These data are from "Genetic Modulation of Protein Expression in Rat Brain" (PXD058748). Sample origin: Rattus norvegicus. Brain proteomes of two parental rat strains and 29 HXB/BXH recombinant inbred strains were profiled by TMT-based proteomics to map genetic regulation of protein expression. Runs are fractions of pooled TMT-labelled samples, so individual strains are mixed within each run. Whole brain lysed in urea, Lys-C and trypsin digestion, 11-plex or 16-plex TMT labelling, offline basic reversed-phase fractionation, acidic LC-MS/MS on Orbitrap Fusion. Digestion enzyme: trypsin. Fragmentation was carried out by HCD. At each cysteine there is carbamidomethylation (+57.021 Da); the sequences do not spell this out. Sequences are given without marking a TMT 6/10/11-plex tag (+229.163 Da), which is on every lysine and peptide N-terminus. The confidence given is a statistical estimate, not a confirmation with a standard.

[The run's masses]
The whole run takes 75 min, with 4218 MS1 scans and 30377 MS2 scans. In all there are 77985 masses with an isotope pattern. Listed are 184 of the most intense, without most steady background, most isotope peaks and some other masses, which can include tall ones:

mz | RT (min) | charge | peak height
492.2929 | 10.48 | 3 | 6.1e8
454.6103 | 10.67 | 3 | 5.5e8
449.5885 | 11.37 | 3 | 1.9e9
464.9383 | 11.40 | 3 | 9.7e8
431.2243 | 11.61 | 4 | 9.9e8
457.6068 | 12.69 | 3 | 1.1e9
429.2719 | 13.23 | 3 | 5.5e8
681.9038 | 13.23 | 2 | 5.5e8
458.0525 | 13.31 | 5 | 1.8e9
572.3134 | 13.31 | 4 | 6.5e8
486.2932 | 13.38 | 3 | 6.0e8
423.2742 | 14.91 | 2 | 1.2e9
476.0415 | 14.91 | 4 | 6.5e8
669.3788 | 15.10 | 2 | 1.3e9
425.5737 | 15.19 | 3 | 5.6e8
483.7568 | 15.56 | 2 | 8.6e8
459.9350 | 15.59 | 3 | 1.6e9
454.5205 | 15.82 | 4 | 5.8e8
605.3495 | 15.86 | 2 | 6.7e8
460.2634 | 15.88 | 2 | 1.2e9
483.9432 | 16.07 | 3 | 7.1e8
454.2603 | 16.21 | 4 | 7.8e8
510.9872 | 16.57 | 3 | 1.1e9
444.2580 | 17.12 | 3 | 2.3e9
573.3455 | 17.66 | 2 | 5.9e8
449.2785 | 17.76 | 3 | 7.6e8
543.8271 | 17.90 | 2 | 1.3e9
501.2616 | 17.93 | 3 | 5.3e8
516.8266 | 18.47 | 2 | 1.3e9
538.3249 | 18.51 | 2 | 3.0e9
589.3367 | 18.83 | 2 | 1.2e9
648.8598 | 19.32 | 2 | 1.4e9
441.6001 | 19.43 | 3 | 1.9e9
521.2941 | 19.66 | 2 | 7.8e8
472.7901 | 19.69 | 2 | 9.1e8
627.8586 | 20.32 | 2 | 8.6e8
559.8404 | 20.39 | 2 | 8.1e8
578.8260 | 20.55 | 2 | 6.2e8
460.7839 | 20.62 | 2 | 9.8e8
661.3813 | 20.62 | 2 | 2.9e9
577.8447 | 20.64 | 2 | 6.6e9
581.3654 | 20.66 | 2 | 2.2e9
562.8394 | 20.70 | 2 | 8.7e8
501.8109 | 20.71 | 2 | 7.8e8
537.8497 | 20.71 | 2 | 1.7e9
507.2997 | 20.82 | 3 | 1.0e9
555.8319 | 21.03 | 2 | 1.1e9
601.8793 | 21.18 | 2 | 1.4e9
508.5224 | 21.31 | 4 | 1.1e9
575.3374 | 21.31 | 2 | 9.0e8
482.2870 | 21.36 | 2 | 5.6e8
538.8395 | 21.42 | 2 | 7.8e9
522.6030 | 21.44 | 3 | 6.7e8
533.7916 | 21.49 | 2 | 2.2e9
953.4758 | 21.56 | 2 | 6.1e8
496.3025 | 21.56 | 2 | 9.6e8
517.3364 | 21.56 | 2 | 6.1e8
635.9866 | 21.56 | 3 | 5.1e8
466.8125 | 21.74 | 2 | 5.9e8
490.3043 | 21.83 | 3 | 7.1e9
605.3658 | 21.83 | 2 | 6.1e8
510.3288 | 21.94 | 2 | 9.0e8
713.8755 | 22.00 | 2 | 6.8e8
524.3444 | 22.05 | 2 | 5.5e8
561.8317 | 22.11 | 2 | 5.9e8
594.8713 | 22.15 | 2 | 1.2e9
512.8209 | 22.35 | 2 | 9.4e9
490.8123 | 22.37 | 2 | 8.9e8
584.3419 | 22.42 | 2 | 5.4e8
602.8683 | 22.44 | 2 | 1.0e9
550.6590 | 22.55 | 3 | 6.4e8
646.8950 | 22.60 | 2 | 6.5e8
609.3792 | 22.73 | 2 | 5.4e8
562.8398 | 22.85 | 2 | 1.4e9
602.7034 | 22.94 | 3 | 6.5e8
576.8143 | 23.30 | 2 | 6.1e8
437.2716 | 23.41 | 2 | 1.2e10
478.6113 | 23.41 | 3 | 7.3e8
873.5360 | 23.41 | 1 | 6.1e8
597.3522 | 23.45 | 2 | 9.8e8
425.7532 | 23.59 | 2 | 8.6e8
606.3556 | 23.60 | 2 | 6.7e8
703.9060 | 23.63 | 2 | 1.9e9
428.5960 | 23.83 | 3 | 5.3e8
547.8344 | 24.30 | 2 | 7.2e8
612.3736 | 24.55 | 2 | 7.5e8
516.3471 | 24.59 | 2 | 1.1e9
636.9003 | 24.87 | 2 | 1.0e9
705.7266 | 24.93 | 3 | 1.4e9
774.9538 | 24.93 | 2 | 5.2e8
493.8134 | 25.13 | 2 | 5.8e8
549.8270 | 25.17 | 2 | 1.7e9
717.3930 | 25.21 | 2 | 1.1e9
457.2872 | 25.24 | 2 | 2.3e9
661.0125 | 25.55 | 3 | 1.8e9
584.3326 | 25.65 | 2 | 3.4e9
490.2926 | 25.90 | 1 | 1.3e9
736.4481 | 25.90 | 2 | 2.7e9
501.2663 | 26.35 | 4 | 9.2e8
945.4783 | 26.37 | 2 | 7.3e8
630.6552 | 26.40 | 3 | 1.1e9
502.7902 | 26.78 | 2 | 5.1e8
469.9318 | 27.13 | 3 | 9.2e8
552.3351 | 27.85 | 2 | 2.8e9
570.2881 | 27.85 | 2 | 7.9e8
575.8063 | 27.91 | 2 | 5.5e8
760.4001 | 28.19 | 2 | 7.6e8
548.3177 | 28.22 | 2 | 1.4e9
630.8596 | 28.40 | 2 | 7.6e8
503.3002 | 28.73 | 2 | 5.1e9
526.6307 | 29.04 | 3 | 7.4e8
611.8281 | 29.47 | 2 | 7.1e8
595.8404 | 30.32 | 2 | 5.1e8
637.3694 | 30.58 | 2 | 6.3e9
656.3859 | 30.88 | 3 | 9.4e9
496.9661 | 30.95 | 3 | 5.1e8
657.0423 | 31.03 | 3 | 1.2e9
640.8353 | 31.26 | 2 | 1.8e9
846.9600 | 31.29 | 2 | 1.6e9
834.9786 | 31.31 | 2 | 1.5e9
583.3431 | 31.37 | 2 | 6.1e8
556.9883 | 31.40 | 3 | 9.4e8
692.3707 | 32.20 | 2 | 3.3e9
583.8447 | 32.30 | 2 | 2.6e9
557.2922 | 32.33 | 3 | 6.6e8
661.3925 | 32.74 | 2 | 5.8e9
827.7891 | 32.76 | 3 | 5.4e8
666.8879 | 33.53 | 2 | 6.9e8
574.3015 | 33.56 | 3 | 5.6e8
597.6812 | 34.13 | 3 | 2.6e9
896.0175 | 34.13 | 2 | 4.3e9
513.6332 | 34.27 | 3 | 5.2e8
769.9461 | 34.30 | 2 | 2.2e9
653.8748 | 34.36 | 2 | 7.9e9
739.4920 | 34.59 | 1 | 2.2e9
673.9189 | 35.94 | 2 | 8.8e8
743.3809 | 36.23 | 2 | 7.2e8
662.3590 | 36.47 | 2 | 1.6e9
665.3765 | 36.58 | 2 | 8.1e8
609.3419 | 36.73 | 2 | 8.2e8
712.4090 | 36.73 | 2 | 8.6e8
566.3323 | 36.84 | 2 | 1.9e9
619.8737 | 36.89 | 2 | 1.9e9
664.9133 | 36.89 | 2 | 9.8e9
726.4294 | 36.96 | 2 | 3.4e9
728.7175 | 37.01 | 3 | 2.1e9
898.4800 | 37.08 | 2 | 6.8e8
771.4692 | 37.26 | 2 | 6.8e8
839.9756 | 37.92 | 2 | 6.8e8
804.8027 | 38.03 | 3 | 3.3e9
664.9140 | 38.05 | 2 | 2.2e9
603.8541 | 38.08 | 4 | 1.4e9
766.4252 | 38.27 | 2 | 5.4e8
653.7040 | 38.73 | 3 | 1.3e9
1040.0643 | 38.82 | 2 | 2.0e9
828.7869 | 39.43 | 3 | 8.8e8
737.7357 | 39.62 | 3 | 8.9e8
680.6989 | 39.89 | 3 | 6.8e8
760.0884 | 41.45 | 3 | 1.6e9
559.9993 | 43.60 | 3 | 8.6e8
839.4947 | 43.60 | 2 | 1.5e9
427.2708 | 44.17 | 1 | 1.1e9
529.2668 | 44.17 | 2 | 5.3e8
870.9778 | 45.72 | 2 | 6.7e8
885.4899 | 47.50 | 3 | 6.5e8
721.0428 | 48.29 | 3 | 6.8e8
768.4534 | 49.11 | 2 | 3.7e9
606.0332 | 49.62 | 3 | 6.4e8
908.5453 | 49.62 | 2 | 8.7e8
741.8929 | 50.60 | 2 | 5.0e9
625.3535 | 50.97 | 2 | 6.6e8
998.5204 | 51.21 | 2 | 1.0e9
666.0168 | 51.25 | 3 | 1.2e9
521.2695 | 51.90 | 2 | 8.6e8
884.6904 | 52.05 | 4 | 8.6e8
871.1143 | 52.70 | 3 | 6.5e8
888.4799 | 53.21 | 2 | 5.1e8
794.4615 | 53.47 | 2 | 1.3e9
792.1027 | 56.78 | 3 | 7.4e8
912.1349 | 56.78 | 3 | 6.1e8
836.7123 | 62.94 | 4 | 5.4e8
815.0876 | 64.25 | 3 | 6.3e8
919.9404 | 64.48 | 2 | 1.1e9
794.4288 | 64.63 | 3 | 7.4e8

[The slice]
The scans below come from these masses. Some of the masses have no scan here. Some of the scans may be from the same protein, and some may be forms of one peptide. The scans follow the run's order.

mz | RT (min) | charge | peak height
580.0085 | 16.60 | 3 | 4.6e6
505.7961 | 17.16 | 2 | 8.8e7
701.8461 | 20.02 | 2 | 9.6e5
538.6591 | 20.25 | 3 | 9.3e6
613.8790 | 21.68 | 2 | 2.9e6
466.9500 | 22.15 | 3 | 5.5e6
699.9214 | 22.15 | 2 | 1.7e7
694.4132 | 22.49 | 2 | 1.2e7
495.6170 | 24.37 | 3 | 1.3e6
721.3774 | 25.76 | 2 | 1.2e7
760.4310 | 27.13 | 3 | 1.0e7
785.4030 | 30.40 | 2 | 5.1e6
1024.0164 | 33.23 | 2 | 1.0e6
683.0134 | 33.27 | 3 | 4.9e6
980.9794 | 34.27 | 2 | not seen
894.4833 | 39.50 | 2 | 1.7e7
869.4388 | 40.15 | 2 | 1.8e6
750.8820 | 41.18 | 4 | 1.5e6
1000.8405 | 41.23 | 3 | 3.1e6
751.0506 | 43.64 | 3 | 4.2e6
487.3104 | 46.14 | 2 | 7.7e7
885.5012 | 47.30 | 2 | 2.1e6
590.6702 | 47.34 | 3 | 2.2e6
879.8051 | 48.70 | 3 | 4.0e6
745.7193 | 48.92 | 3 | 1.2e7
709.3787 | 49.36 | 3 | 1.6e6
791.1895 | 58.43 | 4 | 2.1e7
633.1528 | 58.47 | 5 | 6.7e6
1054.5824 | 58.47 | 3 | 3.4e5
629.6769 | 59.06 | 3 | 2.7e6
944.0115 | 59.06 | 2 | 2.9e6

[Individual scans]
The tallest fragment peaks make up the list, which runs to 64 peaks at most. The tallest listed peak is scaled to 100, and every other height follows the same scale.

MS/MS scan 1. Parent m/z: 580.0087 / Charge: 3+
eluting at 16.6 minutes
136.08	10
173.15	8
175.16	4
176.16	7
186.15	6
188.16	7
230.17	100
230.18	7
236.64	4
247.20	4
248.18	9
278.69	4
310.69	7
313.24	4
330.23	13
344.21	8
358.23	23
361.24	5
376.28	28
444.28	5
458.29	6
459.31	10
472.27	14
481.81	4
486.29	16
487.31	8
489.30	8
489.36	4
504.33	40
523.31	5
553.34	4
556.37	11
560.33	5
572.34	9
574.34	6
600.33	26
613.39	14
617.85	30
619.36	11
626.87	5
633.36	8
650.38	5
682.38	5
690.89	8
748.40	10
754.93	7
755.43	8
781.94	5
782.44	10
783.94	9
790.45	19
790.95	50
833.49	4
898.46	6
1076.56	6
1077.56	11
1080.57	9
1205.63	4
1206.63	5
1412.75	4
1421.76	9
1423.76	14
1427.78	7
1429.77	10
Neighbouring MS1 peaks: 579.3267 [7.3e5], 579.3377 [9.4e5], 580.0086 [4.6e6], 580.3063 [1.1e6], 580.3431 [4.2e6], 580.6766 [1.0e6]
Proposed peptide: QQFKEDQK
How sure: confident
Marked peaks:
m/z 230.17: tag ion
m/z 330.23: a(1)
m/z 358.23: b(1)
m/z 376.28: y(1)
m/z 458.29: a(2)
m/z 486.29: b(2)
m/z 487.31: y(2)-NH3
m/z 504.33: y(2)
m/z 553.34: y(5)(2+)
m/z 560.33: b(5)(2+)
m/z 574.34: p-NH3(3+)
m/z 617.85: b(6)(2+)
m/z 619.36: y(3)
m/z 626.87: y(6)(2+)
m/z 633.36: b(3)
m/z 682.38: y(7)-NH3(2+)
m/z 748.40: y(4)

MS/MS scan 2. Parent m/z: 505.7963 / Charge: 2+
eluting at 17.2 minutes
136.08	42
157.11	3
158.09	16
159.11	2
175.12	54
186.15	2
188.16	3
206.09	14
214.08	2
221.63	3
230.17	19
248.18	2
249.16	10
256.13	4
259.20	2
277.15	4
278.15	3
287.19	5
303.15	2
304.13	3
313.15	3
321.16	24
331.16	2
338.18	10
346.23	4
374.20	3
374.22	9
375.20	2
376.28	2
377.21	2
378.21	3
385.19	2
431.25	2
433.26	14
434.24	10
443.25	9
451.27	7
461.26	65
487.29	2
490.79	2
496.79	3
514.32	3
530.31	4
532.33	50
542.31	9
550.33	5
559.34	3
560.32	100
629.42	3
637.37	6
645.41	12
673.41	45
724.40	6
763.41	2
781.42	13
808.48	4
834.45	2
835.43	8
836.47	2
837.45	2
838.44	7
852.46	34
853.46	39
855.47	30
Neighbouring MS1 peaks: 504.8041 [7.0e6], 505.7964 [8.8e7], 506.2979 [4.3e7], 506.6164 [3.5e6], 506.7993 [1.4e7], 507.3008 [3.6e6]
Proposed peptide: GSSVLYR
How sure: confident
Marked peaks:
m/z 136.08: Y immonium
m/z 157.11: y(1)-H2O
m/z 158.09: y(1)-NH3
m/z 175.12: y(1)
m/z 230.17: tag ion
m/z 249.16: internal-LY-CO
m/z 259.20: a(1)
m/z 277.15: internal-LY
m/z 287.19: b(1)
m/z 321.16: y(2)-NH3
m/z 338.18: y(2)
m/z 346.23: a(2)
m/z 374.22: b(2)
m/z 433.26: a(3)
m/z 434.24: y(3)-NH3
m/z 443.25: b(3)-H2O
m/z 451.27: y(3)
m/z 461.26: b(3)
m/z 496.79: p-H2O(2+)
m/z 532.33: a(4)
m/z 542.31: b(4)-H2O
m/z 550.33: y(4)
m/z 560.32: b(4)
m/z 637.37: y(5)
m/z 645.41: a(5)
m/z 673.41: b(5)
m/z 724.40: y(6)
m/z 808.48: a(6)
m/z 836.47: b(6)

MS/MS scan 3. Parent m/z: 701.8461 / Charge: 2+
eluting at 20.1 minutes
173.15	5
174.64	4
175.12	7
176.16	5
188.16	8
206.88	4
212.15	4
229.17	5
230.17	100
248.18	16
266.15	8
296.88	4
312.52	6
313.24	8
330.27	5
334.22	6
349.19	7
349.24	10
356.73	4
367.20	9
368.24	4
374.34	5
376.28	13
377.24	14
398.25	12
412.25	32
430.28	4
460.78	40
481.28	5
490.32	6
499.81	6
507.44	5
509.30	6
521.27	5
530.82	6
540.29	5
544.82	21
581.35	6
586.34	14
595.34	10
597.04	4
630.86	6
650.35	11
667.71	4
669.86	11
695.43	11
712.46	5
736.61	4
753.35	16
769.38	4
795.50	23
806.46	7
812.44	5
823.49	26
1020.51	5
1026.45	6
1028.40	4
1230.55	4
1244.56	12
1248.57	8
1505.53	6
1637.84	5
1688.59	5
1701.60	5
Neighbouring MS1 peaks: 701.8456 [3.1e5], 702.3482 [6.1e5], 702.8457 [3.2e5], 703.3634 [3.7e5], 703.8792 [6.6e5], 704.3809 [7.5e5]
Proposed peptide: FTCDCNK
How sure: tentative
Marked peaks:
m/z 230.17: tag ion
m/z 349.24: a(1)
m/z 376.28: y(1)
m/z 377.24: b(1)
m/z 490.32: y(2)
m/z 650.35: y(3)
m/z 753.35: b(4)
m/z 1026.45: y(6)

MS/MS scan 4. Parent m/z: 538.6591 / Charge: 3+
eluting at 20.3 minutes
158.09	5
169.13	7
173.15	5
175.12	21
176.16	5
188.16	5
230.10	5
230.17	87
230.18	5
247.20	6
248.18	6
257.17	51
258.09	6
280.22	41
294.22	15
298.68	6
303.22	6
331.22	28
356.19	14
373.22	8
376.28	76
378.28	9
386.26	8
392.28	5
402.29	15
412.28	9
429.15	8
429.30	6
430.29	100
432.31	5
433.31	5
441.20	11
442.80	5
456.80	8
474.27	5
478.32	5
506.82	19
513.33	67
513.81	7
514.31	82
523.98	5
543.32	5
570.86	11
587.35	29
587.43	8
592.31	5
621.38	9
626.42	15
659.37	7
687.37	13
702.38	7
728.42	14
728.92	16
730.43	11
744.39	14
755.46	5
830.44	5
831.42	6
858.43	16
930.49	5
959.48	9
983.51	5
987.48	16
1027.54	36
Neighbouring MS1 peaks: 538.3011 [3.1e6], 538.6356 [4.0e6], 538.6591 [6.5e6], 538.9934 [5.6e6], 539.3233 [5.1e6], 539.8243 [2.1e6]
Proposed peptide: KPVEDITPTR
How sure: confident
Marked peaks:
m/z 158.09: y(1)-NH3
m/z 175.12: y(1)
m/z 230.17: tag ion
m/z 294.22: b(1)(2+)
m/z 356.19: y(3)-NH3
m/z 373.22: y(3)
m/z 392.28: b(3)(2+)
m/z 441.20: internal-PVED
m/z 456.80: b(4)(2+)
m/z 474.27: y(4)
m/z 514.31: b(5)(2+)
m/z 570.86: b(6)(2+)
m/z 587.35: y(5)
m/z 587.43: b(1)
m/z 621.38: b(7)(2+)
m/z 702.38: y(6)
m/z 831.42: y(7)
m/z 930.49: y(8)
m/z 1027.54: y(9)
Likely also present: TVPCGNELHK (3+), giving y(1) 376.28, b(2) 430.29, y(2) 513.33, y(3) 626.42, b(4) 687.37, b(5) 744.39, y(4) 755.46, b(6) 858.43, b(7) 987.48

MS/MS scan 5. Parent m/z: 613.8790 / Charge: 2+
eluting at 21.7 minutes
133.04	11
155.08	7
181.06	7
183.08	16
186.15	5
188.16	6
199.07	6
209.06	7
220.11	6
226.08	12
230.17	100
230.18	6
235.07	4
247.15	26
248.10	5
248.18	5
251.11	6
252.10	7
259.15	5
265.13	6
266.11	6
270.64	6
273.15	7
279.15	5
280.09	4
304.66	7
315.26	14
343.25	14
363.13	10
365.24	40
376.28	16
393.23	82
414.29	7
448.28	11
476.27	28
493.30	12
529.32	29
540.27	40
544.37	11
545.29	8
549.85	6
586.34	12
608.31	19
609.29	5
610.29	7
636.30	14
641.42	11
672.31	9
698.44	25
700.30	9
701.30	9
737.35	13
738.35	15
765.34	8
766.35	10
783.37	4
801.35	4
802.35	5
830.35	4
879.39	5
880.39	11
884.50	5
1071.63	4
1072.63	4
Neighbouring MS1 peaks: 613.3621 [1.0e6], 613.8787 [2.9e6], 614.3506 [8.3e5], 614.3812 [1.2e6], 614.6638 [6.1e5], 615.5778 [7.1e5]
Proposed peptide: LADGPPAK
How sure: confident
Marked peaks:
m/z 230.17: tag ion
m/z 315.26: a(1)
m/z 343.25: b(1)
m/z 376.28: y(1)
m/z 414.29: b(2)
m/z 529.32: b(3)
m/z 544.37: y(3)
m/z 586.34: b(4)
m/z 641.42: y(4)
m/z 698.44: y(5)
m/z 884.50: y(7)

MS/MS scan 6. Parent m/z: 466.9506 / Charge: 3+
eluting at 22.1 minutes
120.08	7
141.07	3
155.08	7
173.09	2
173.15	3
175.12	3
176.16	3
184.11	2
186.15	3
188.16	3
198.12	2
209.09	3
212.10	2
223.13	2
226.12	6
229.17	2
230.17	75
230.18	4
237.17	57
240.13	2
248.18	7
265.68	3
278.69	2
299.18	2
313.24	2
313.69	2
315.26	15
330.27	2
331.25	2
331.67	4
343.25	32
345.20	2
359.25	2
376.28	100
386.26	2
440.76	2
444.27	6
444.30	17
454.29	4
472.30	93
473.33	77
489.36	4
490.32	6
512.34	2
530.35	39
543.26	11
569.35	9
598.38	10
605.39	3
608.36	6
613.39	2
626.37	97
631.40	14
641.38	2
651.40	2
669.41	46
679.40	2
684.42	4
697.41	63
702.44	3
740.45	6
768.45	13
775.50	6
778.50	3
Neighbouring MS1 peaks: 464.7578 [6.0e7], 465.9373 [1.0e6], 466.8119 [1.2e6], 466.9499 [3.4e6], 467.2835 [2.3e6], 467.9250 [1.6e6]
Proposed peptide: LEPGAATGPK
How sure: confident
Marked peaks:
m/z 155.08: internal-PG
m/z 173.09: internal-AT
m/z 226.12: internal-PGA
m/z 230.17: tag ion
m/z 237.17: y(2)(2+)
m/z 265.68: y(3)(2+)
m/z 315.26: a(1)
m/z 343.25: b(1)
m/z 359.25: y(1)-NH3
m/z 376.28: y(1)
m/z 444.30: a(2)
m/z 454.29: b(2)-H2O
m/z 472.30: b(2)
m/z 473.33: y(2)
m/z 512.34: y(3)-H2O
m/z 530.35: y(3)
m/z 569.35: b(3)
m/z 598.38: a(4)
m/z 608.36: b(4)-H2O
m/z 613.39: y(4)-H2O
m/z 626.37: b(4)
m/z 631.40: y(4)
m/z 669.41: a(5)
m/z 679.40: b(5)-H2O
m/z 684.42: y(5)-H2O
m/z 697.41: b(5)
m/z 702.44: y(5)
m/z 740.45: a(6)
m/z 768.45: b(6)

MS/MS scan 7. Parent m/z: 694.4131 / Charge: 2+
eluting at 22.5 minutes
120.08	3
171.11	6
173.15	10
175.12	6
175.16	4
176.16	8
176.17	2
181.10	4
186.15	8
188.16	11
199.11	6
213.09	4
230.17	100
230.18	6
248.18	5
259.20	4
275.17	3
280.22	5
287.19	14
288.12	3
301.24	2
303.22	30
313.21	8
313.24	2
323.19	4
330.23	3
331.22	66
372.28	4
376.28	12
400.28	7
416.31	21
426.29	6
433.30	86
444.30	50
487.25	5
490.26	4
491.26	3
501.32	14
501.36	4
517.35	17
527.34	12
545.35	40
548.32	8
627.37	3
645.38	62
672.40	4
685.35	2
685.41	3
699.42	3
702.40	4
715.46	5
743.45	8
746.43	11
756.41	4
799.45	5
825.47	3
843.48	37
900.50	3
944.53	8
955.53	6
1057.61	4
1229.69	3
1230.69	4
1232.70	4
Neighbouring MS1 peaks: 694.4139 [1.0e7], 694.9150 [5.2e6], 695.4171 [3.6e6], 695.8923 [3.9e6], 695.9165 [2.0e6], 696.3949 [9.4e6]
Proposed peptide: TLTPTPDGK
How sure: confident
Marked peaks:
m/z 171.11: internal-TP-CO
m/z 181.10: internal-TP-H2O
m/z 199.11: internal-TP
m/z 213.09: internal-PD
m/z 230.17: tag ion
m/z 303.22: a(1)
m/z 323.19: y(4)(2+)
m/z 331.22: b(1)
m/z 376.28: y(1)
m/z 416.31: a(2)
m/z 426.29: b(2)-H2O
m/z 433.30: y(2)
m/z 444.30: b(2)
m/z 517.35: a(3)
m/z 527.34: b(3)-H2O
m/z 545.35: b(3)
m/z 548.32: y(3)
m/z 627.37: y(4)-H2O
m/z 645.38: y(4)
m/z 685.41: p-H2O(2+)
m/z 715.46: a(5)
m/z 743.45: b(5)
m/z 746.43: y(5)
m/z 825.47: y(6)-H2O
m/z 843.48: y(6)
m/z 944.53: y(7)
m/z 955.53: b(7)
m/z 1057.61: y(8)

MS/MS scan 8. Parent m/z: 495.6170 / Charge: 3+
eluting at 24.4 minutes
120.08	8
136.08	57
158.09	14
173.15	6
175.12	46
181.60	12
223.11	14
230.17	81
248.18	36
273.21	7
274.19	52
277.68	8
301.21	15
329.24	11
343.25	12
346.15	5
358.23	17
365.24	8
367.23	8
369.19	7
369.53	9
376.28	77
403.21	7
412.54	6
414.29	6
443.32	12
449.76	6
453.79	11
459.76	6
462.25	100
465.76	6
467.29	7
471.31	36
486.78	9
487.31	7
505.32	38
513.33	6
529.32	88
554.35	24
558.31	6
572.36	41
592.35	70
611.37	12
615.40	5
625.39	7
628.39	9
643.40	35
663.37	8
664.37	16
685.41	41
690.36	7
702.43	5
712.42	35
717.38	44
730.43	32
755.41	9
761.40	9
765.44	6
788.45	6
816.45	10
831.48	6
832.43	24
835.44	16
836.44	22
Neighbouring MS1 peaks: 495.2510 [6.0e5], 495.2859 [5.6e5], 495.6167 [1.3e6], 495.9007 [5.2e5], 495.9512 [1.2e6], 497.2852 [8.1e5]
Proposed peptide: AGITASYSEK
How sure: confident
Marked peaks:
m/z 136.08: Y immonium
m/z 230.17: tag ion
m/z 273.21: a(1)
m/z 301.21: b(1)
m/z 358.23: b(2)
m/z 376.28: y(1)
m/z 443.32: a(3)
m/z 471.31: b(3)
m/z 487.31: y(2)-H2O
m/z 505.32: y(2)
m/z 554.35: b(4)-H2O
m/z 572.36: b(4)
m/z 592.35: y(3)
m/z 615.40: a(5)
m/z 625.39: b(5)-H2O
m/z 643.40: b(5)
m/z 702.43: a(6)
m/z 712.42: b(6)-H2O
m/z 730.43: b(6)
m/z 755.41: y(4)

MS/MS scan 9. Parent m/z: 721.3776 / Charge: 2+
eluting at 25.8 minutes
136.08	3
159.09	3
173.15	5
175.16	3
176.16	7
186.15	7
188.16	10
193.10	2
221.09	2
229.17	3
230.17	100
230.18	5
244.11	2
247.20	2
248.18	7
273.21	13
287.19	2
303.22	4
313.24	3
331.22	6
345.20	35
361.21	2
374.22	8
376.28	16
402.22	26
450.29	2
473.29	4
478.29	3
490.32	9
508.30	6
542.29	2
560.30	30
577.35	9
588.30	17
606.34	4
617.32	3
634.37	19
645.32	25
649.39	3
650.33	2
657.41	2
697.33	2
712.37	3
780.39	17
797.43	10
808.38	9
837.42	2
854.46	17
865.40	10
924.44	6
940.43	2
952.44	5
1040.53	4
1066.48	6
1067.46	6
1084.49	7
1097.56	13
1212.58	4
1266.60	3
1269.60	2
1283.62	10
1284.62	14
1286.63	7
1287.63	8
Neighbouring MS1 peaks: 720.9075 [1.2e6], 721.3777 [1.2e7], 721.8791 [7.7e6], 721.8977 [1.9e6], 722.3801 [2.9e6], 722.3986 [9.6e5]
Proposed peptide: DGWGYGSNK
How sure: confident
Marked peaks:
m/z 136.08: Y immonium
m/z 159.09: W immonium
m/z 193.10: internal-GY-CO
m/z 221.09: internal-GY
m/z 230.17: tag ion
m/z 244.11: internal-GW
m/z 345.20: b(1)
m/z 374.22: a(2)
m/z 376.28: y(1)
m/z 402.22: b(2)
m/z 473.29: y(2)-NH3
m/z 490.32: y(2)
m/z 560.30: a(3)
m/z 577.35: y(3)
m/z 588.30: b(3)
m/z 617.32: a(4)
m/z 634.37: y(4)
m/z 645.32: b(4)
m/z 712.37: p-H2O(2+)
m/z 780.39: a(5)
m/z 797.43: y(5)
m/z 808.38: b(5)
m/z 854.46: y(6)
m/z 865.40: b(6)
m/z 924.44: a(7)
m/z 952.44: b(7)
m/z 1040.53: y(7)
m/z 1066.48: b(8)
m/z 1097.56: y(8)

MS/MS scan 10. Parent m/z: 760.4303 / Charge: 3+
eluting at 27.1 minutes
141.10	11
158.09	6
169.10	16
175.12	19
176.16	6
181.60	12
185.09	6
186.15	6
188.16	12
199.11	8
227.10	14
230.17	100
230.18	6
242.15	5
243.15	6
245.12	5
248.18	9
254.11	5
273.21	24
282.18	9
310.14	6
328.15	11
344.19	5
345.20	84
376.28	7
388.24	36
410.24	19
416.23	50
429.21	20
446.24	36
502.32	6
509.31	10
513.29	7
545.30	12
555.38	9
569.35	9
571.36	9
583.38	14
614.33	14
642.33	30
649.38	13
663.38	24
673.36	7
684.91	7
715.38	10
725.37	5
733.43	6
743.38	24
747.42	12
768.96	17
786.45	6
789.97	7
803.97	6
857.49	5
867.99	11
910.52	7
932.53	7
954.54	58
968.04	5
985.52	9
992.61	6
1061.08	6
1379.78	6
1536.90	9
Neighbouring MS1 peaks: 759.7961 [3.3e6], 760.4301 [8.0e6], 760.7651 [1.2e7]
Proposed peptide: DAPETPAGKPALQVPSSR
How sure: confident
Marked peaks:
m/z 141.10: internal-AP-CO
m/z 158.09: y(1)-NH3
m/z 169.10: internal-AP
m/z 175.12: y(1)
m/z 185.09: internal-PS
m/z 199.11: internal-TP
m/z 227.10: internal-PE
m/z 230.17: tag ion
m/z 242.15: internal-LQ
m/z 245.12: y(2)-NH3
m/z 282.18: internal-PAL
m/z 310.14: internal-PET-H2O
m/z 328.15: internal-PET
m/z 345.20: b(1)
m/z 388.24: a(2)
m/z 410.24: internal-PALQ
m/z 416.23: b(2)
m/z 429.21: y(4)-NH3
m/z 446.24: y(4)
m/z 509.31: internal-PALQV
m/z 513.29: b(3)
m/z 545.30: y(5)
m/z 583.38: internal-PAGK
m/z 614.33: a(4)
m/z 642.33: b(4)
m/z 663.38: b(9)(2+)
m/z 673.36: y(6)
m/z 684.91: y(11)(2+)
m/z 715.38: a(5)
m/z 725.37: b(5)-H2O
m/z 743.38: b(5)
m/z 747.42: b(11)(2+)
m/z 768.96: y(13)(2+)
m/z 786.45: y(7)
m/z 803.97: b(12)(2+)
m/z 857.49: y(8)
m/z 867.99: b(13)(2+)
m/z 932.53: y(16)(2+)
m/z 954.54: y(9)
m/z 968.04: y(17)(2+)
m/z 1536.90: y(13)

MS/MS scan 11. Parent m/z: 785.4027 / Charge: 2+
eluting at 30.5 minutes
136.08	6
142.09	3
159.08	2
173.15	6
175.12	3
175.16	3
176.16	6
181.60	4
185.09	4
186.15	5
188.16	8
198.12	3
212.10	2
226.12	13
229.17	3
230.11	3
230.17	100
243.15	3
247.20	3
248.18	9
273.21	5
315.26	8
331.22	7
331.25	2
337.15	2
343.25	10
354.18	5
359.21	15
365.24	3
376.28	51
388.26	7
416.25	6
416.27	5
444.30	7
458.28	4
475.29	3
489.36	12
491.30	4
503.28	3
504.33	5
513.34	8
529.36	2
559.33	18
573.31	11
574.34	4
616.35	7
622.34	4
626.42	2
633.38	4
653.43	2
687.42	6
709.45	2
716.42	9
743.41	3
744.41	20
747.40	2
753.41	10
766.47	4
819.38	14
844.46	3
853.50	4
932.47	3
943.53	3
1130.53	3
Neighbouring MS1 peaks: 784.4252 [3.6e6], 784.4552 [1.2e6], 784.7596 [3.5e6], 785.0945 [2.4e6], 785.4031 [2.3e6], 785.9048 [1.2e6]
Proposed peptide: WSSNDLM[Oxidation]DK
How sure: confident
Marked peaks:
m/z 230.17: tag ion
m/z 376.28: y(1)
m/z 388.26: a(1)
m/z 416.25: b(1)
m/z 475.29: a(2)
m/z 491.30: y(2)
m/z 503.28: b(2)
m/z 574.34: y(3)-CH4SO
m/z 687.42: y(4)-CH4SO
m/z 753.41: p-CH4SO(2+)
m/z 819.38: b(5)
m/z 932.47: b(6)
m/z 1130.53: b(8)-CH4SO

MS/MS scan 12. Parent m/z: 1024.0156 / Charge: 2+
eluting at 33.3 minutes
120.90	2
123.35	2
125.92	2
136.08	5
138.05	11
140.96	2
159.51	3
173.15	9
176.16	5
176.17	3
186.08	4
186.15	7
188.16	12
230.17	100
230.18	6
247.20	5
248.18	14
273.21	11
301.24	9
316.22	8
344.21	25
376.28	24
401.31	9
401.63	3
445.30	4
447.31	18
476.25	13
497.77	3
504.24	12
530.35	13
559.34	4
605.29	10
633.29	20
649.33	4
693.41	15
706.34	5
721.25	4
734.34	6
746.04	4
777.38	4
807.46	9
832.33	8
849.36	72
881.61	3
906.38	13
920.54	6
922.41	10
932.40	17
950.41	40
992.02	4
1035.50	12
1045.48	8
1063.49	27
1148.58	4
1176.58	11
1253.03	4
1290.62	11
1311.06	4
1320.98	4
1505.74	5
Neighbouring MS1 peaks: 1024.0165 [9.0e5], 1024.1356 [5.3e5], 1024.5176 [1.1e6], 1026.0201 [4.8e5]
Proposed peptide: NCETDTLINYM[Oxidation]AK
How sure: confident
Marked peaks:
m/z 136.08: Y immonium
m/z 230.17: tag ion
m/z 316.22: a(1)
m/z 344.21: b(1)
m/z 376.28: y(1)
m/z 447.31: y(2)
m/z 476.25: a(2)
m/z 504.24: b(2)
m/z 530.35: y(3)-CH4SO
m/z 605.29: a(3)
m/z 633.29: b(3)
m/z 693.41: y(4)-CH4SO
m/z 706.34: a(4)
m/z 734.34: b(4)
m/z 807.46: y(5)-CH4SO
m/z 832.33: b(5)-NH3
m/z 849.36: b(5)
m/z 920.54: y(6)-CH4SO
m/z 922.41: a(6)
m/z 932.40: b(6)-H2O
m/z 950.41: b(6)
m/z 992.02: p-CH4SO(2+)
m/z 1035.50: a(7)
m/z 1045.48: b(7)-H2O
m/z 1063.49: b(7)
m/z 1148.58: a(8)
m/z 1176.58: b(8)
m/z 1290.62: b(9)

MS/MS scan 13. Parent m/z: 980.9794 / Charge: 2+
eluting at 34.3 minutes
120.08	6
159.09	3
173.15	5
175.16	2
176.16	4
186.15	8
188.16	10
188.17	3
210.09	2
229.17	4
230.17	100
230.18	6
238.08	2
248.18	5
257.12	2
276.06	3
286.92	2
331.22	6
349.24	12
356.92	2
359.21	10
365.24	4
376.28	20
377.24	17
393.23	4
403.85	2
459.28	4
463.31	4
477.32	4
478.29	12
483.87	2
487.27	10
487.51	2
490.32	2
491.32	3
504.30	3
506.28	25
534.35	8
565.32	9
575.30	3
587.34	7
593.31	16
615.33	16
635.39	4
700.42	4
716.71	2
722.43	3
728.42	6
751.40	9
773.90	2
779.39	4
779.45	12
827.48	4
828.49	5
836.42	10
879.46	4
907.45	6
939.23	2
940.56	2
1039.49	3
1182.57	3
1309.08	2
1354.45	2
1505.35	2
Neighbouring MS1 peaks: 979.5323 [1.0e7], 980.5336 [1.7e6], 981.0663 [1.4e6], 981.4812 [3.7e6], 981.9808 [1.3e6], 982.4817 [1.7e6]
Proposed peptide: FESWGACDGSTGTK
How sure: confident
Marked peaks:
m/z 120.08: F immonium
m/z 159.09: W immonium
m/z 230.17: tag ion
m/z 349.24: a(1)
m/z 376.28: y(1)
m/z 377.24: b(1)
m/z 477.32: y(2)
m/z 478.29: a(2)
m/z 506.28: b(2)
m/z 534.35: y(3)
m/z 565.32: a(3)
m/z 575.30: b(3)-H2O
m/z 593.31: b(3)
m/z 635.39: y(4)
m/z 722.43: y(5)
m/z 751.40: a(4)
m/z 779.39: b(4)
m/z 779.45: y(6)
m/z 836.42: b(5)
m/z 879.46: a(6)
m/z 907.45: b(6)
m/z 1182.57: y(10)

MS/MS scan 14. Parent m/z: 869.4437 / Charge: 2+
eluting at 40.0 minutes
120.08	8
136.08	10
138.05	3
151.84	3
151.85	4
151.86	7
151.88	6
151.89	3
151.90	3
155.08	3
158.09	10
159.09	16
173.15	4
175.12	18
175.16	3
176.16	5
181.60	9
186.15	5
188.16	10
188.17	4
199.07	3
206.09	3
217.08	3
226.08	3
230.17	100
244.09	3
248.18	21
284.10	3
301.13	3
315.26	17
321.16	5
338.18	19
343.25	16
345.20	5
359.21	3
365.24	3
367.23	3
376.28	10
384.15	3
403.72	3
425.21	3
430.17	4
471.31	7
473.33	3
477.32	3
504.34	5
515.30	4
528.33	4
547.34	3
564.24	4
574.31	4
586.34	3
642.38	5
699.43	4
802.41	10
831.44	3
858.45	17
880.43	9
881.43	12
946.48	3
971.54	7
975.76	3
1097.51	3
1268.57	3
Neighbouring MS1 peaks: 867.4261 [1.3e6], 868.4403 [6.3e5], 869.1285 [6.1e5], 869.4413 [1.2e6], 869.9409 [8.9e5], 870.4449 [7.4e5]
Proposed peptide: LQGNTDLWNEYR
How sure: confident
Marked peaks:
m/z 136.08: Y immonium
m/z 158.09: y(1)-NH3
m/z 159.09: W immonium
m/z 175.12: y(1)
m/z 230.17: tag ion
m/z 315.26: a(1)
m/z 321.16: y(2)-NH3
m/z 338.18: y(2)
m/z 343.25: b(1)
m/z 430.17: internal-WNE
m/z 471.31: b(2)
m/z 528.33: b(3)
m/z 564.24: y(4)-NH3
m/z 642.38: b(4)
m/z 858.45: b(6)
m/z 880.43: y(6)
m/z 971.54: b(7)

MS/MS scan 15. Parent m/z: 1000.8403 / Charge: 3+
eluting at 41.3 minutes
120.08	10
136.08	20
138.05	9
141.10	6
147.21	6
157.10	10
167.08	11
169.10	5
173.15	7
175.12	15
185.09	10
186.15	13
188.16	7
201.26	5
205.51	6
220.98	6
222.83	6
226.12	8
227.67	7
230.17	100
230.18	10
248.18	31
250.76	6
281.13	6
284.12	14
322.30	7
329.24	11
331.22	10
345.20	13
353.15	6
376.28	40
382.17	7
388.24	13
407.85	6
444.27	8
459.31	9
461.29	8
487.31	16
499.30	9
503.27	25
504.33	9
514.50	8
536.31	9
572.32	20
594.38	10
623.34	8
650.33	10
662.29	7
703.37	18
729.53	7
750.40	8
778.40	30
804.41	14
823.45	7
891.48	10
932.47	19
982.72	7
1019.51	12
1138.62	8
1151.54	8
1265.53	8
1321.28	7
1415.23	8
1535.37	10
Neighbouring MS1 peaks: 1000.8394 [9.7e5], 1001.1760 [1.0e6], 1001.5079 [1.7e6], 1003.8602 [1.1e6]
Proposed peptide: DVQMTQSPSYLAASPGESVSISCK
How sure: confident
Marked peaks:
m/z 136.08: Y immonium
m/z 230.17: tag ion
m/z 284.12: internal-PGE
m/z 345.20: b(1)
m/z 376.28: y(1)
m/z 444.27: b(2)
m/z 536.31: y(2)
m/z 572.32: b(3)
m/z 623.34: y(3)
m/z 703.37: b(4)
m/z 804.41: b(5)
m/z 823.45: y(5)
m/z 932.47: b(6)
m/z 1019.51: b(7)

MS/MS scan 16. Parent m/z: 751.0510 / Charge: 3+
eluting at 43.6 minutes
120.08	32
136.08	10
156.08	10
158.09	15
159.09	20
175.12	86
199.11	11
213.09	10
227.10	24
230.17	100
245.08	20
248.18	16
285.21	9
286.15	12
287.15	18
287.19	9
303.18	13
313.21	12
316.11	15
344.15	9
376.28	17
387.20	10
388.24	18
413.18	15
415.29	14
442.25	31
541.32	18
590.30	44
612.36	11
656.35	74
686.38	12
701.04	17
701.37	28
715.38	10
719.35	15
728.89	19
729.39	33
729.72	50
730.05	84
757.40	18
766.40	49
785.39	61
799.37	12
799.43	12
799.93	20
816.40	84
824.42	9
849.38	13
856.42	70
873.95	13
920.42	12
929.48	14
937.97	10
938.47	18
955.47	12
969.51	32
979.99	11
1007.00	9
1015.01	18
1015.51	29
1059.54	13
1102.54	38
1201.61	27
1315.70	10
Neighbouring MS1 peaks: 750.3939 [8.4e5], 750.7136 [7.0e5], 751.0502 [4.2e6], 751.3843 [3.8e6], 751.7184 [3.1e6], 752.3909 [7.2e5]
Proposed peptide: M[Oxidation]EVDEALVFRPEWTQR
How sure: confident
Marked peaks:
m/z 120.08: F immonium
m/z 158.09: y(1)-NH3
m/z 159.09: W immonium
m/z 175.12: y(1)
m/z 230.17: tag ion
m/z 286.15: y(2)-NH3
m/z 303.18: y(2)
m/z 316.11: internal-DEA
m/z 344.15: internal-EVD
m/z 387.20: y(3)-NH3
m/z 413.18: internal-PEW
m/z 442.25: b(2)-CH4SO
m/z 541.32: b(3)-CH4SO
m/z 590.30: y(4)
m/z 656.35: b(4)-CH4SO
m/z 719.35: y(5)
m/z 729.72: p-CH4SO(3+)
m/z 730.05: p-CH4SO(3+) iso1
m/z 757.40: y(12)-H2O(2+)
m/z 766.40: y(12)(2+)
m/z 785.39: b(5)-CH4SO
m/z 799.37: y(6)-NH3
m/z 816.40: y(6)
m/z 849.38: b(5)
m/z 856.42: b(6)-CH4SO
m/z 920.42: b(6)
m/z 937.97: y(15)(2+)
m/z 938.47: y(15)(2+) iso1
m/z 955.47: y(7)-NH3
m/z 969.51: b(7)-CH4SO
m/z 1102.54: y(8)-NH3
m/z 1201.61: y(9)-NH3

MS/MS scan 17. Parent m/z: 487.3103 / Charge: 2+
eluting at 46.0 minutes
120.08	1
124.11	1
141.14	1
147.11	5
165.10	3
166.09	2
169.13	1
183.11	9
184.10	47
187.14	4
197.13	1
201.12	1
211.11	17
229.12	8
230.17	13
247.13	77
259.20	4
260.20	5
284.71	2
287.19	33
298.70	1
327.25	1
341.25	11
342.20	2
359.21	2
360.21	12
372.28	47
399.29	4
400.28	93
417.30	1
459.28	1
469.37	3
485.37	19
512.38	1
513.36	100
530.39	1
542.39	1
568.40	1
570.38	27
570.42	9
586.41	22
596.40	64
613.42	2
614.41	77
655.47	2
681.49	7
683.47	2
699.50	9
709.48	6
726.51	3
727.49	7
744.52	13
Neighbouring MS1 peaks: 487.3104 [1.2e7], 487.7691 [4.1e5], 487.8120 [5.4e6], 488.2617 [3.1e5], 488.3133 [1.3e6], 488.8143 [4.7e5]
Proposed peptide: unknown

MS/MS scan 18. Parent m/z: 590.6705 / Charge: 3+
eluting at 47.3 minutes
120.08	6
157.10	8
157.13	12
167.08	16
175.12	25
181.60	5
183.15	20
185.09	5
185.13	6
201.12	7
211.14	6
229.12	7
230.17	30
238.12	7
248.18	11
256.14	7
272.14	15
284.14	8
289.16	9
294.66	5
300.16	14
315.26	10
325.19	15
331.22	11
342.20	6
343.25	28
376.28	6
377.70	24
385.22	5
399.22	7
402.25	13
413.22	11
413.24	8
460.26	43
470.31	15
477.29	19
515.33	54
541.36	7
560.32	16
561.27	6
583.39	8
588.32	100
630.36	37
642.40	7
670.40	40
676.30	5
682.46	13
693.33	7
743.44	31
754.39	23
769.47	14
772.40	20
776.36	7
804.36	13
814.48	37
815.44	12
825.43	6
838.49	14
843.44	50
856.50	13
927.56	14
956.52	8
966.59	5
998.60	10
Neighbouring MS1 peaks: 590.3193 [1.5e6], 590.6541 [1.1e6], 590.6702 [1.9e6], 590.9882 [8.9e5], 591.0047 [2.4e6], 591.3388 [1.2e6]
Proposed peptide: TEQPSALALDLINR
How sure: confident
Marked peaks:
m/z 157.10: internal-PS-CO
m/z 157.13: internal-AL-CO
m/z 167.08: internal-PS-H2O
m/z 175.12: y(1)
m/z 185.09: internal-PS
m/z 185.13: internal-AL
m/z 201.12: internal-LD-CO
m/z 229.12: internal-LD
m/z 230.17: tag ion
m/z 272.14: y(2)-NH3
m/z 289.16: y(2)
m/z 300.16: internal-ALD
m/z 331.22: b(1)
m/z 342.20: internal-LDL
m/z 385.22: y(3)-NH3
m/z 402.25: y(3)
m/z 413.24: internal-LALD
m/z 460.26: b(2)
m/z 515.33: y(4)
m/z 560.32: a(3)
m/z 588.32: b(3)
m/z 630.36: y(5)
m/z 743.44: y(6)
m/z 754.39: b(5)-H2O
m/z 772.40: b(5)
m/z 814.48: y(7)
m/z 815.44: a(6)
m/z 825.43: b(6)-H2O
m/z 843.44: b(6)
m/z 927.56: y(8)
m/z 956.52: b(7)
m/z 998.60: y(9)

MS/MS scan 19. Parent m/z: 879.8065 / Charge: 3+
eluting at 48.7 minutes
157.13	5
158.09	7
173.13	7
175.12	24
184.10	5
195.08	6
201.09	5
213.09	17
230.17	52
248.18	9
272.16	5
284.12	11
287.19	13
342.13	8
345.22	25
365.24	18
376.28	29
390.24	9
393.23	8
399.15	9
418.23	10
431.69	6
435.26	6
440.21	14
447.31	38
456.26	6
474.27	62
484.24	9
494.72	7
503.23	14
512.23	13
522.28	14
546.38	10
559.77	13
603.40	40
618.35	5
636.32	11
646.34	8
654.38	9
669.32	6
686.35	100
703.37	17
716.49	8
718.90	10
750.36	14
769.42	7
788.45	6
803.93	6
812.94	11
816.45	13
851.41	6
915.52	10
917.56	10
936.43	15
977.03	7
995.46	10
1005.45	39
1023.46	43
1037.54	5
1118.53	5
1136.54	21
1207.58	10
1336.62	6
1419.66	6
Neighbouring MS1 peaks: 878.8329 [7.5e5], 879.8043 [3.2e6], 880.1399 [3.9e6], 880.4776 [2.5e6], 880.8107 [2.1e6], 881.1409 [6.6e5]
Proposed peptide: YENNEGSLAETVAISNLGVAK
How sure: confident
Marked peaks:
m/z 230.17: tag ion
m/z 272.16: internal-SLA
m/z 365.24: a(1)
m/z 376.28: y(1)
m/z 393.23: b(1)
m/z 447.31: y(2)
m/z 522.28: b(2)
m/z 546.38: y(3)
m/z 603.40: y(4)
m/z 636.32: b(3)
m/z 716.49: y(5)
m/z 750.36: b(4)
m/z 917.56: y(7)
m/z 936.43: b(6)
m/z 995.46: a(7)
m/z 1005.45: b(7)-H2O
m/z 1023.46: b(7)
m/z 1118.53: b(8)-H2O
m/z 1136.54: b(8)
m/z 1207.58: b(9)
m/z 1336.62: b(10)
m/z 1419.66: b(11)-H2O

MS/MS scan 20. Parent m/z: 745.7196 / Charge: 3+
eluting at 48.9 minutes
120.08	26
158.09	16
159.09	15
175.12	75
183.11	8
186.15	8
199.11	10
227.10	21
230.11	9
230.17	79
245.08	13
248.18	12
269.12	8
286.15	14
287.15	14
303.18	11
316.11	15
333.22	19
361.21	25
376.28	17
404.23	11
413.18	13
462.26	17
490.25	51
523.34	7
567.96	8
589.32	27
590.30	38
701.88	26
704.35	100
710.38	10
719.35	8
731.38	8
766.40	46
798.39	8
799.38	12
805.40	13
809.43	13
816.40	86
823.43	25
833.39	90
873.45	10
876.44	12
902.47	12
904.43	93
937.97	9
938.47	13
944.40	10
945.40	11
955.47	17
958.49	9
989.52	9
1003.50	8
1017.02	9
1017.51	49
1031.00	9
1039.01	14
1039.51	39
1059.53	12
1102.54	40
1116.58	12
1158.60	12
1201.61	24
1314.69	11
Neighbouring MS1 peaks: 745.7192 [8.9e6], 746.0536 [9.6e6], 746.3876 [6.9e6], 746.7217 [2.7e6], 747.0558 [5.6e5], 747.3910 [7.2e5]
Against scan 16, this peptide measures about 15.99 Da lighter. Shared peaks include that scan's y(1), y(2), y(4), y(5), y(6), y(12)(2+) and y(15)(2+). Shifted by that mass: scan 16's b(5) to 833.39, b(6) to 904.43.
Proposed peptide: MEVDEALVFRPEWTQR
How sure: confident
Marked peaks:
m/z 120.08: F immonium
m/z 158.09: y(1)-NH3
m/z 159.09: W immonium
m/z 175.12: y(1)
m/z 199.11: internal-PE-CO
m/z 227.10: internal-PE
m/z 230.11: internal-TQ
m/z 230.17: tag ion
m/z 245.08: internal-DE
m/z 286.15: y(2)-NH3
m/z 303.18: y(2)
m/z 316.11: internal-DEA
m/z 333.22: a(1)
m/z 361.21: b(1)
m/z 404.23: y(3)
m/z 413.18: internal-PEW
m/z 462.26: a(2)
m/z 490.25: b(2)
m/z 589.32: b(3)
m/z 590.30: y(4)
m/z 701.88: y(11)(2+)
m/z 704.35: b(4)
m/z 710.38: b(10)(2+)
m/z 719.35: y(5)
m/z 766.40: y(12)(2+)
m/z 798.39: y(6)-H2O
m/z 799.38: y(6)-NH3
m/z 805.40: a(5)
m/z 816.40: y(6)
m/z 823.43: b(12)(2+)
m/z 833.39: b(5)
m/z 873.45: y(14)(2+)
m/z 876.44: a(6)
m/z 904.43: b(6)
m/z 937.97: y(15)(2+)
m/z 938.47: y(15)(2+) iso1
m/z 955.47: y(7)-NH3
m/z 989.52: a(7)
m/z 1017.51: b(7)
m/z 1102.54: y(8)-NH3
m/z 1116.58: b(8)
m/z 1201.61: y(9)-NH3
m/z 1314.69: y(10)-NH3

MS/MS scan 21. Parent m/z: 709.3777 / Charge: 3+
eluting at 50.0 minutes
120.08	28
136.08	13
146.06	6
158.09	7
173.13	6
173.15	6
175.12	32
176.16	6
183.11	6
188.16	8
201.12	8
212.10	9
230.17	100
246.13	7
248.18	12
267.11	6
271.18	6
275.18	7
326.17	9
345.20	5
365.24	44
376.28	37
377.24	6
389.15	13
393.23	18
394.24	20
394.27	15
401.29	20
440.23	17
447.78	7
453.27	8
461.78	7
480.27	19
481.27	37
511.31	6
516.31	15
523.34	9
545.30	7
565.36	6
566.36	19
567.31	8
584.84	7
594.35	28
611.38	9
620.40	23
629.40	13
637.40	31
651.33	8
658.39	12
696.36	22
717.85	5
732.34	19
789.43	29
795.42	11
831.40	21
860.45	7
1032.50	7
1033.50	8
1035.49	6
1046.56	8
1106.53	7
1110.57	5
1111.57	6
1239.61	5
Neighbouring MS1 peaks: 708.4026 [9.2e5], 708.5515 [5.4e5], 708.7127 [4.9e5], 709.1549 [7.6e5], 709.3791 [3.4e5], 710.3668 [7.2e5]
Proposed peptide: DSDGQVFGALASEPFK
How sure: confident
Marked peaks:
m/z 120.08: F immonium
m/z 230.17: tag ion
m/z 345.20: b(1)
m/z 376.28: y(1)
m/z 523.34: y(2)
m/z 620.40: y(3)
m/z 732.34: b(5)
m/z 831.40: b(6)
m/z 1035.49: b(8)
m/z 1106.53: b(9)

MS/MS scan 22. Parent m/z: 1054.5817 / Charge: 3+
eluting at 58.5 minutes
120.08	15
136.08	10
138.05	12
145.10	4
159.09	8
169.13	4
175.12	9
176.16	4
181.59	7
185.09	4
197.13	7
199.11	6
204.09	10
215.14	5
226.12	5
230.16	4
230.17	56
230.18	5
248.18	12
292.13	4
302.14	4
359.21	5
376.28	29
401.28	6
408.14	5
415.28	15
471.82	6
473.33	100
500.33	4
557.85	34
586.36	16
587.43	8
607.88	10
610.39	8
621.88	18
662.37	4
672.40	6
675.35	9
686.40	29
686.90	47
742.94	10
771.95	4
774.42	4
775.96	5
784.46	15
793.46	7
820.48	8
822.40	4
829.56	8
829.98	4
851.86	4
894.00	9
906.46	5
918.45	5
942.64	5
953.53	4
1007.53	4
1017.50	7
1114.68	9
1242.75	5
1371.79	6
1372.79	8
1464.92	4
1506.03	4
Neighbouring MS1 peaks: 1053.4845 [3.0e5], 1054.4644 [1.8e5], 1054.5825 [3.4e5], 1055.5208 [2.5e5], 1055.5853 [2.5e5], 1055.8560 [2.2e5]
Proposed peptide: KIEIGDGAELTAEFLYDEVHPK
How sure: confident
Marked peaks:
m/z 120.08: F immonium
m/z 136.08: Y immonium
m/z 197.13: internal-LT-H2O
m/z 215.14: internal-LT
m/z 230.17: tag ion
m/z 302.14: internal-TAE
m/z 376.28: y(1)
m/z 408.14: internal-YDE
m/z 415.28: b(3)(2+)
m/z 471.82: b(4)(2+)
m/z 473.33: y(2)
m/z 500.33: b(5)(2+)
m/z 557.85: b(6)(2+)
m/z 586.36: b(7)(2+)
m/z 587.43: b(1)
m/z 610.39: y(3)
m/z 621.88: b(8)(2+)
m/z 686.40: b(9)(2+)
m/z 686.90: b(9)(2+) iso1
m/z 742.94: b(10)(2+)
m/z 784.46: b(11)-H2O(2+)
m/z 793.46: b(11)(2+)
m/z 829.56: b(3)
m/z 942.64: b(4)
m/z 953.53: y(6)
m/z 1114.68: b(6)
m/z 1242.75: b(8)
m/z 1371.79: b(9)
m/z 1372.79: b(9) iso1

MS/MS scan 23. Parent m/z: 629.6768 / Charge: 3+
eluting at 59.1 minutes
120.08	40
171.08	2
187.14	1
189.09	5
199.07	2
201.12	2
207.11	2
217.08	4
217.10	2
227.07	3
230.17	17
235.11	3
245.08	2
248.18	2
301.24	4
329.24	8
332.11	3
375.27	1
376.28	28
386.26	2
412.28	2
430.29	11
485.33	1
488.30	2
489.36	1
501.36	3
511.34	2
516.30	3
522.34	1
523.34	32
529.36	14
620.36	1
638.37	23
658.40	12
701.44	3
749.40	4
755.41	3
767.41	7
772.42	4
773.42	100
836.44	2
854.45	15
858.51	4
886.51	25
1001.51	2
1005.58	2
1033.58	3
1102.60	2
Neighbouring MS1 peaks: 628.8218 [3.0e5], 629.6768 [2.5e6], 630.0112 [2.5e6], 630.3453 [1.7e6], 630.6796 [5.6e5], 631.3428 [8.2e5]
Proposed peptide: VTVEDLFSEDFK
How sure: confident
Marked peaks:
m/z 120.08: F immonium
m/z 189.09: internal-SE-CO
m/z 199.07: internal-SE-H2O
m/z 201.12: internal-TV
m/z 207.11: internal-FS-CO
m/z 217.08: internal-SE
m/z 217.10: internal-FS-H2O
m/z 227.07: internal-ED-H2O
m/z 230.17: tag ion
m/z 235.11: internal-FS
m/z 245.08: internal-ED
m/z 301.24: a(1)
m/z 329.24: b(1)
m/z 332.11: internal-SED
m/z 376.28: y(1)
m/z 412.28: b(2)-H2O
m/z 430.29: b(2)
m/z 501.36: a(3)
m/z 511.34: b(3)-H2O
m/z 523.34: y(2)
m/z 529.36: b(3)
m/z 620.36: y(3)-H2O
m/z 638.37: y(3)
m/z 658.40: b(4)
m/z 749.40: y(4)-H2O
m/z 755.41: b(5)-H2O
m/z 767.41: y(4)
m/z 773.42: b(5)
m/z 836.44: y(5)-H2O
m/z 854.45: y(5)
m/z 858.51: a(6)
m/z 886.51: b(6)
m/z 1001.51: y(6)
m/z 1005.58: a(7)
m/z 1033.58: b(7)
m/z 1102.60: b(8)-H2O

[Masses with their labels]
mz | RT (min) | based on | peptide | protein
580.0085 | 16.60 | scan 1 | QQFKEDQK | Epm2aip1
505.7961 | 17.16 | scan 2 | GSSVLYR | Reep2
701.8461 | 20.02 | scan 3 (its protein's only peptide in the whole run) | FTCDCNK (uncertain) | Jag1, if the peptide is right (rests on one peptide)
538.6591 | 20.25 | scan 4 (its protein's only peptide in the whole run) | KPVEDITPTR | Tubgcp2 (rests on one peptide)
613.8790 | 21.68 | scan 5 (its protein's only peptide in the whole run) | LADGPPAK | Peak1 (rests on one peptide)
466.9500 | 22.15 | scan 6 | LEPGAATGPK | Pitpnm2
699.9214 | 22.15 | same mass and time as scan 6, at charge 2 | LEPGAATGPK | Pitpnm2
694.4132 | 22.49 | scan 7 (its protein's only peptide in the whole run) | TLTPTPDGK | Arhgef1 (rests on one peptide)
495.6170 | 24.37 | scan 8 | AGITASYSEK | Igf2r
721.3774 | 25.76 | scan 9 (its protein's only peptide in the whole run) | DGWGYGSNK | Safb (rests on one peptide)
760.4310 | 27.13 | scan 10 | DAPETPAGKPALQVPSSR | Wipf2
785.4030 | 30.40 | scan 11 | WSSNDLM[Oxidation]DK | Pitpnm2
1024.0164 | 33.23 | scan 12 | NCETDTLINYM[Oxidation]AK | Sec24c
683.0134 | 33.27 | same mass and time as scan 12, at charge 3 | NCETDTLINYM[Oxidation]AK | Sec24c
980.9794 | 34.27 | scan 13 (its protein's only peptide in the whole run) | FESWGACDGSTGTK | Mdk (rests on one peptide)
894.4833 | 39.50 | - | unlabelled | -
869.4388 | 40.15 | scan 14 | LQGNTDLWNEYR | Epm2aip1
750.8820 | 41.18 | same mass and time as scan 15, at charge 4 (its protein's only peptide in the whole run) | DVQMTQSPSYLAASPGESVSISCK | RCG47051 (A6KUM9) (rests on one peptide)
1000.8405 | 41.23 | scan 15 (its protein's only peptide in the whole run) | DVQMTQSPSYLAASPGESVSISCK | RCG47051 (A6KUM9) (rests on one peptide)
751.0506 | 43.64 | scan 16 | M[Oxidation]EVDEALVFRPEWTQR | Epm2aip1
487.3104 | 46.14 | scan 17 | unlabelled | -
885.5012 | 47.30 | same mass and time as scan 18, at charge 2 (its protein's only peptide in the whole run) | TEQPSALALDLINR | Lrp1b (rests on one peptide)
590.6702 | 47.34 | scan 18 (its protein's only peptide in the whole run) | TEQPSALALDLINR | Lrp1b (rests on one peptide)
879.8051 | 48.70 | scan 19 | YENNEGSLAETVAISNLGVAK | Igf2r
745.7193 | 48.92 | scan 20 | MEVDEALVFRPEWTQR | Epm2aip1
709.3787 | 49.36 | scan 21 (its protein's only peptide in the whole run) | DSDGQVFGALASEPFK | Oxr1 (rests on one peptide)
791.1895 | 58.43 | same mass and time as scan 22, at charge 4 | KIEIGDGAELTAEFLYDEVHPK | Twf2
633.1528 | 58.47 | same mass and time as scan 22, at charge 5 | KIEIGDGAELTAEFLYDEVHPK | Twf2
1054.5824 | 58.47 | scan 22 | KIEIGDGAELTAEFLYDEVHPK | Twf2
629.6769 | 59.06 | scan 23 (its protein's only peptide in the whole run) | VTVEDLFSEDFK | Dpp6 (rests on one peptide)
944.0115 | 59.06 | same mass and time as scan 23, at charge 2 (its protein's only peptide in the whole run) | VTVEDLFSEDFK | Dpp6 (rests on one peptide)

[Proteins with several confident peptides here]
- Scans 1, 14, 16 and 20: 3 peptides of RCG25289 (Epm2aip1, A6I3J2). These scans cover residues 10-25, 447-454 and 511-522 of its 640 residues.
- Scans 6 and 11: 2 peptides of Phosphatidylinositol transfer protein, membrane-associated 2 (Pitpnm2, A0A8I6AUE0). These scans cover residues 363-371 and 1376-1385 of its 1385 residues.
- Scans 8 and 19: 2 peptides of Cation-independent mannose-6-phosphate receptor (Igf2r, G3V824). These scans cover residues 826-846 and 1527-1536 of its 2481 residues.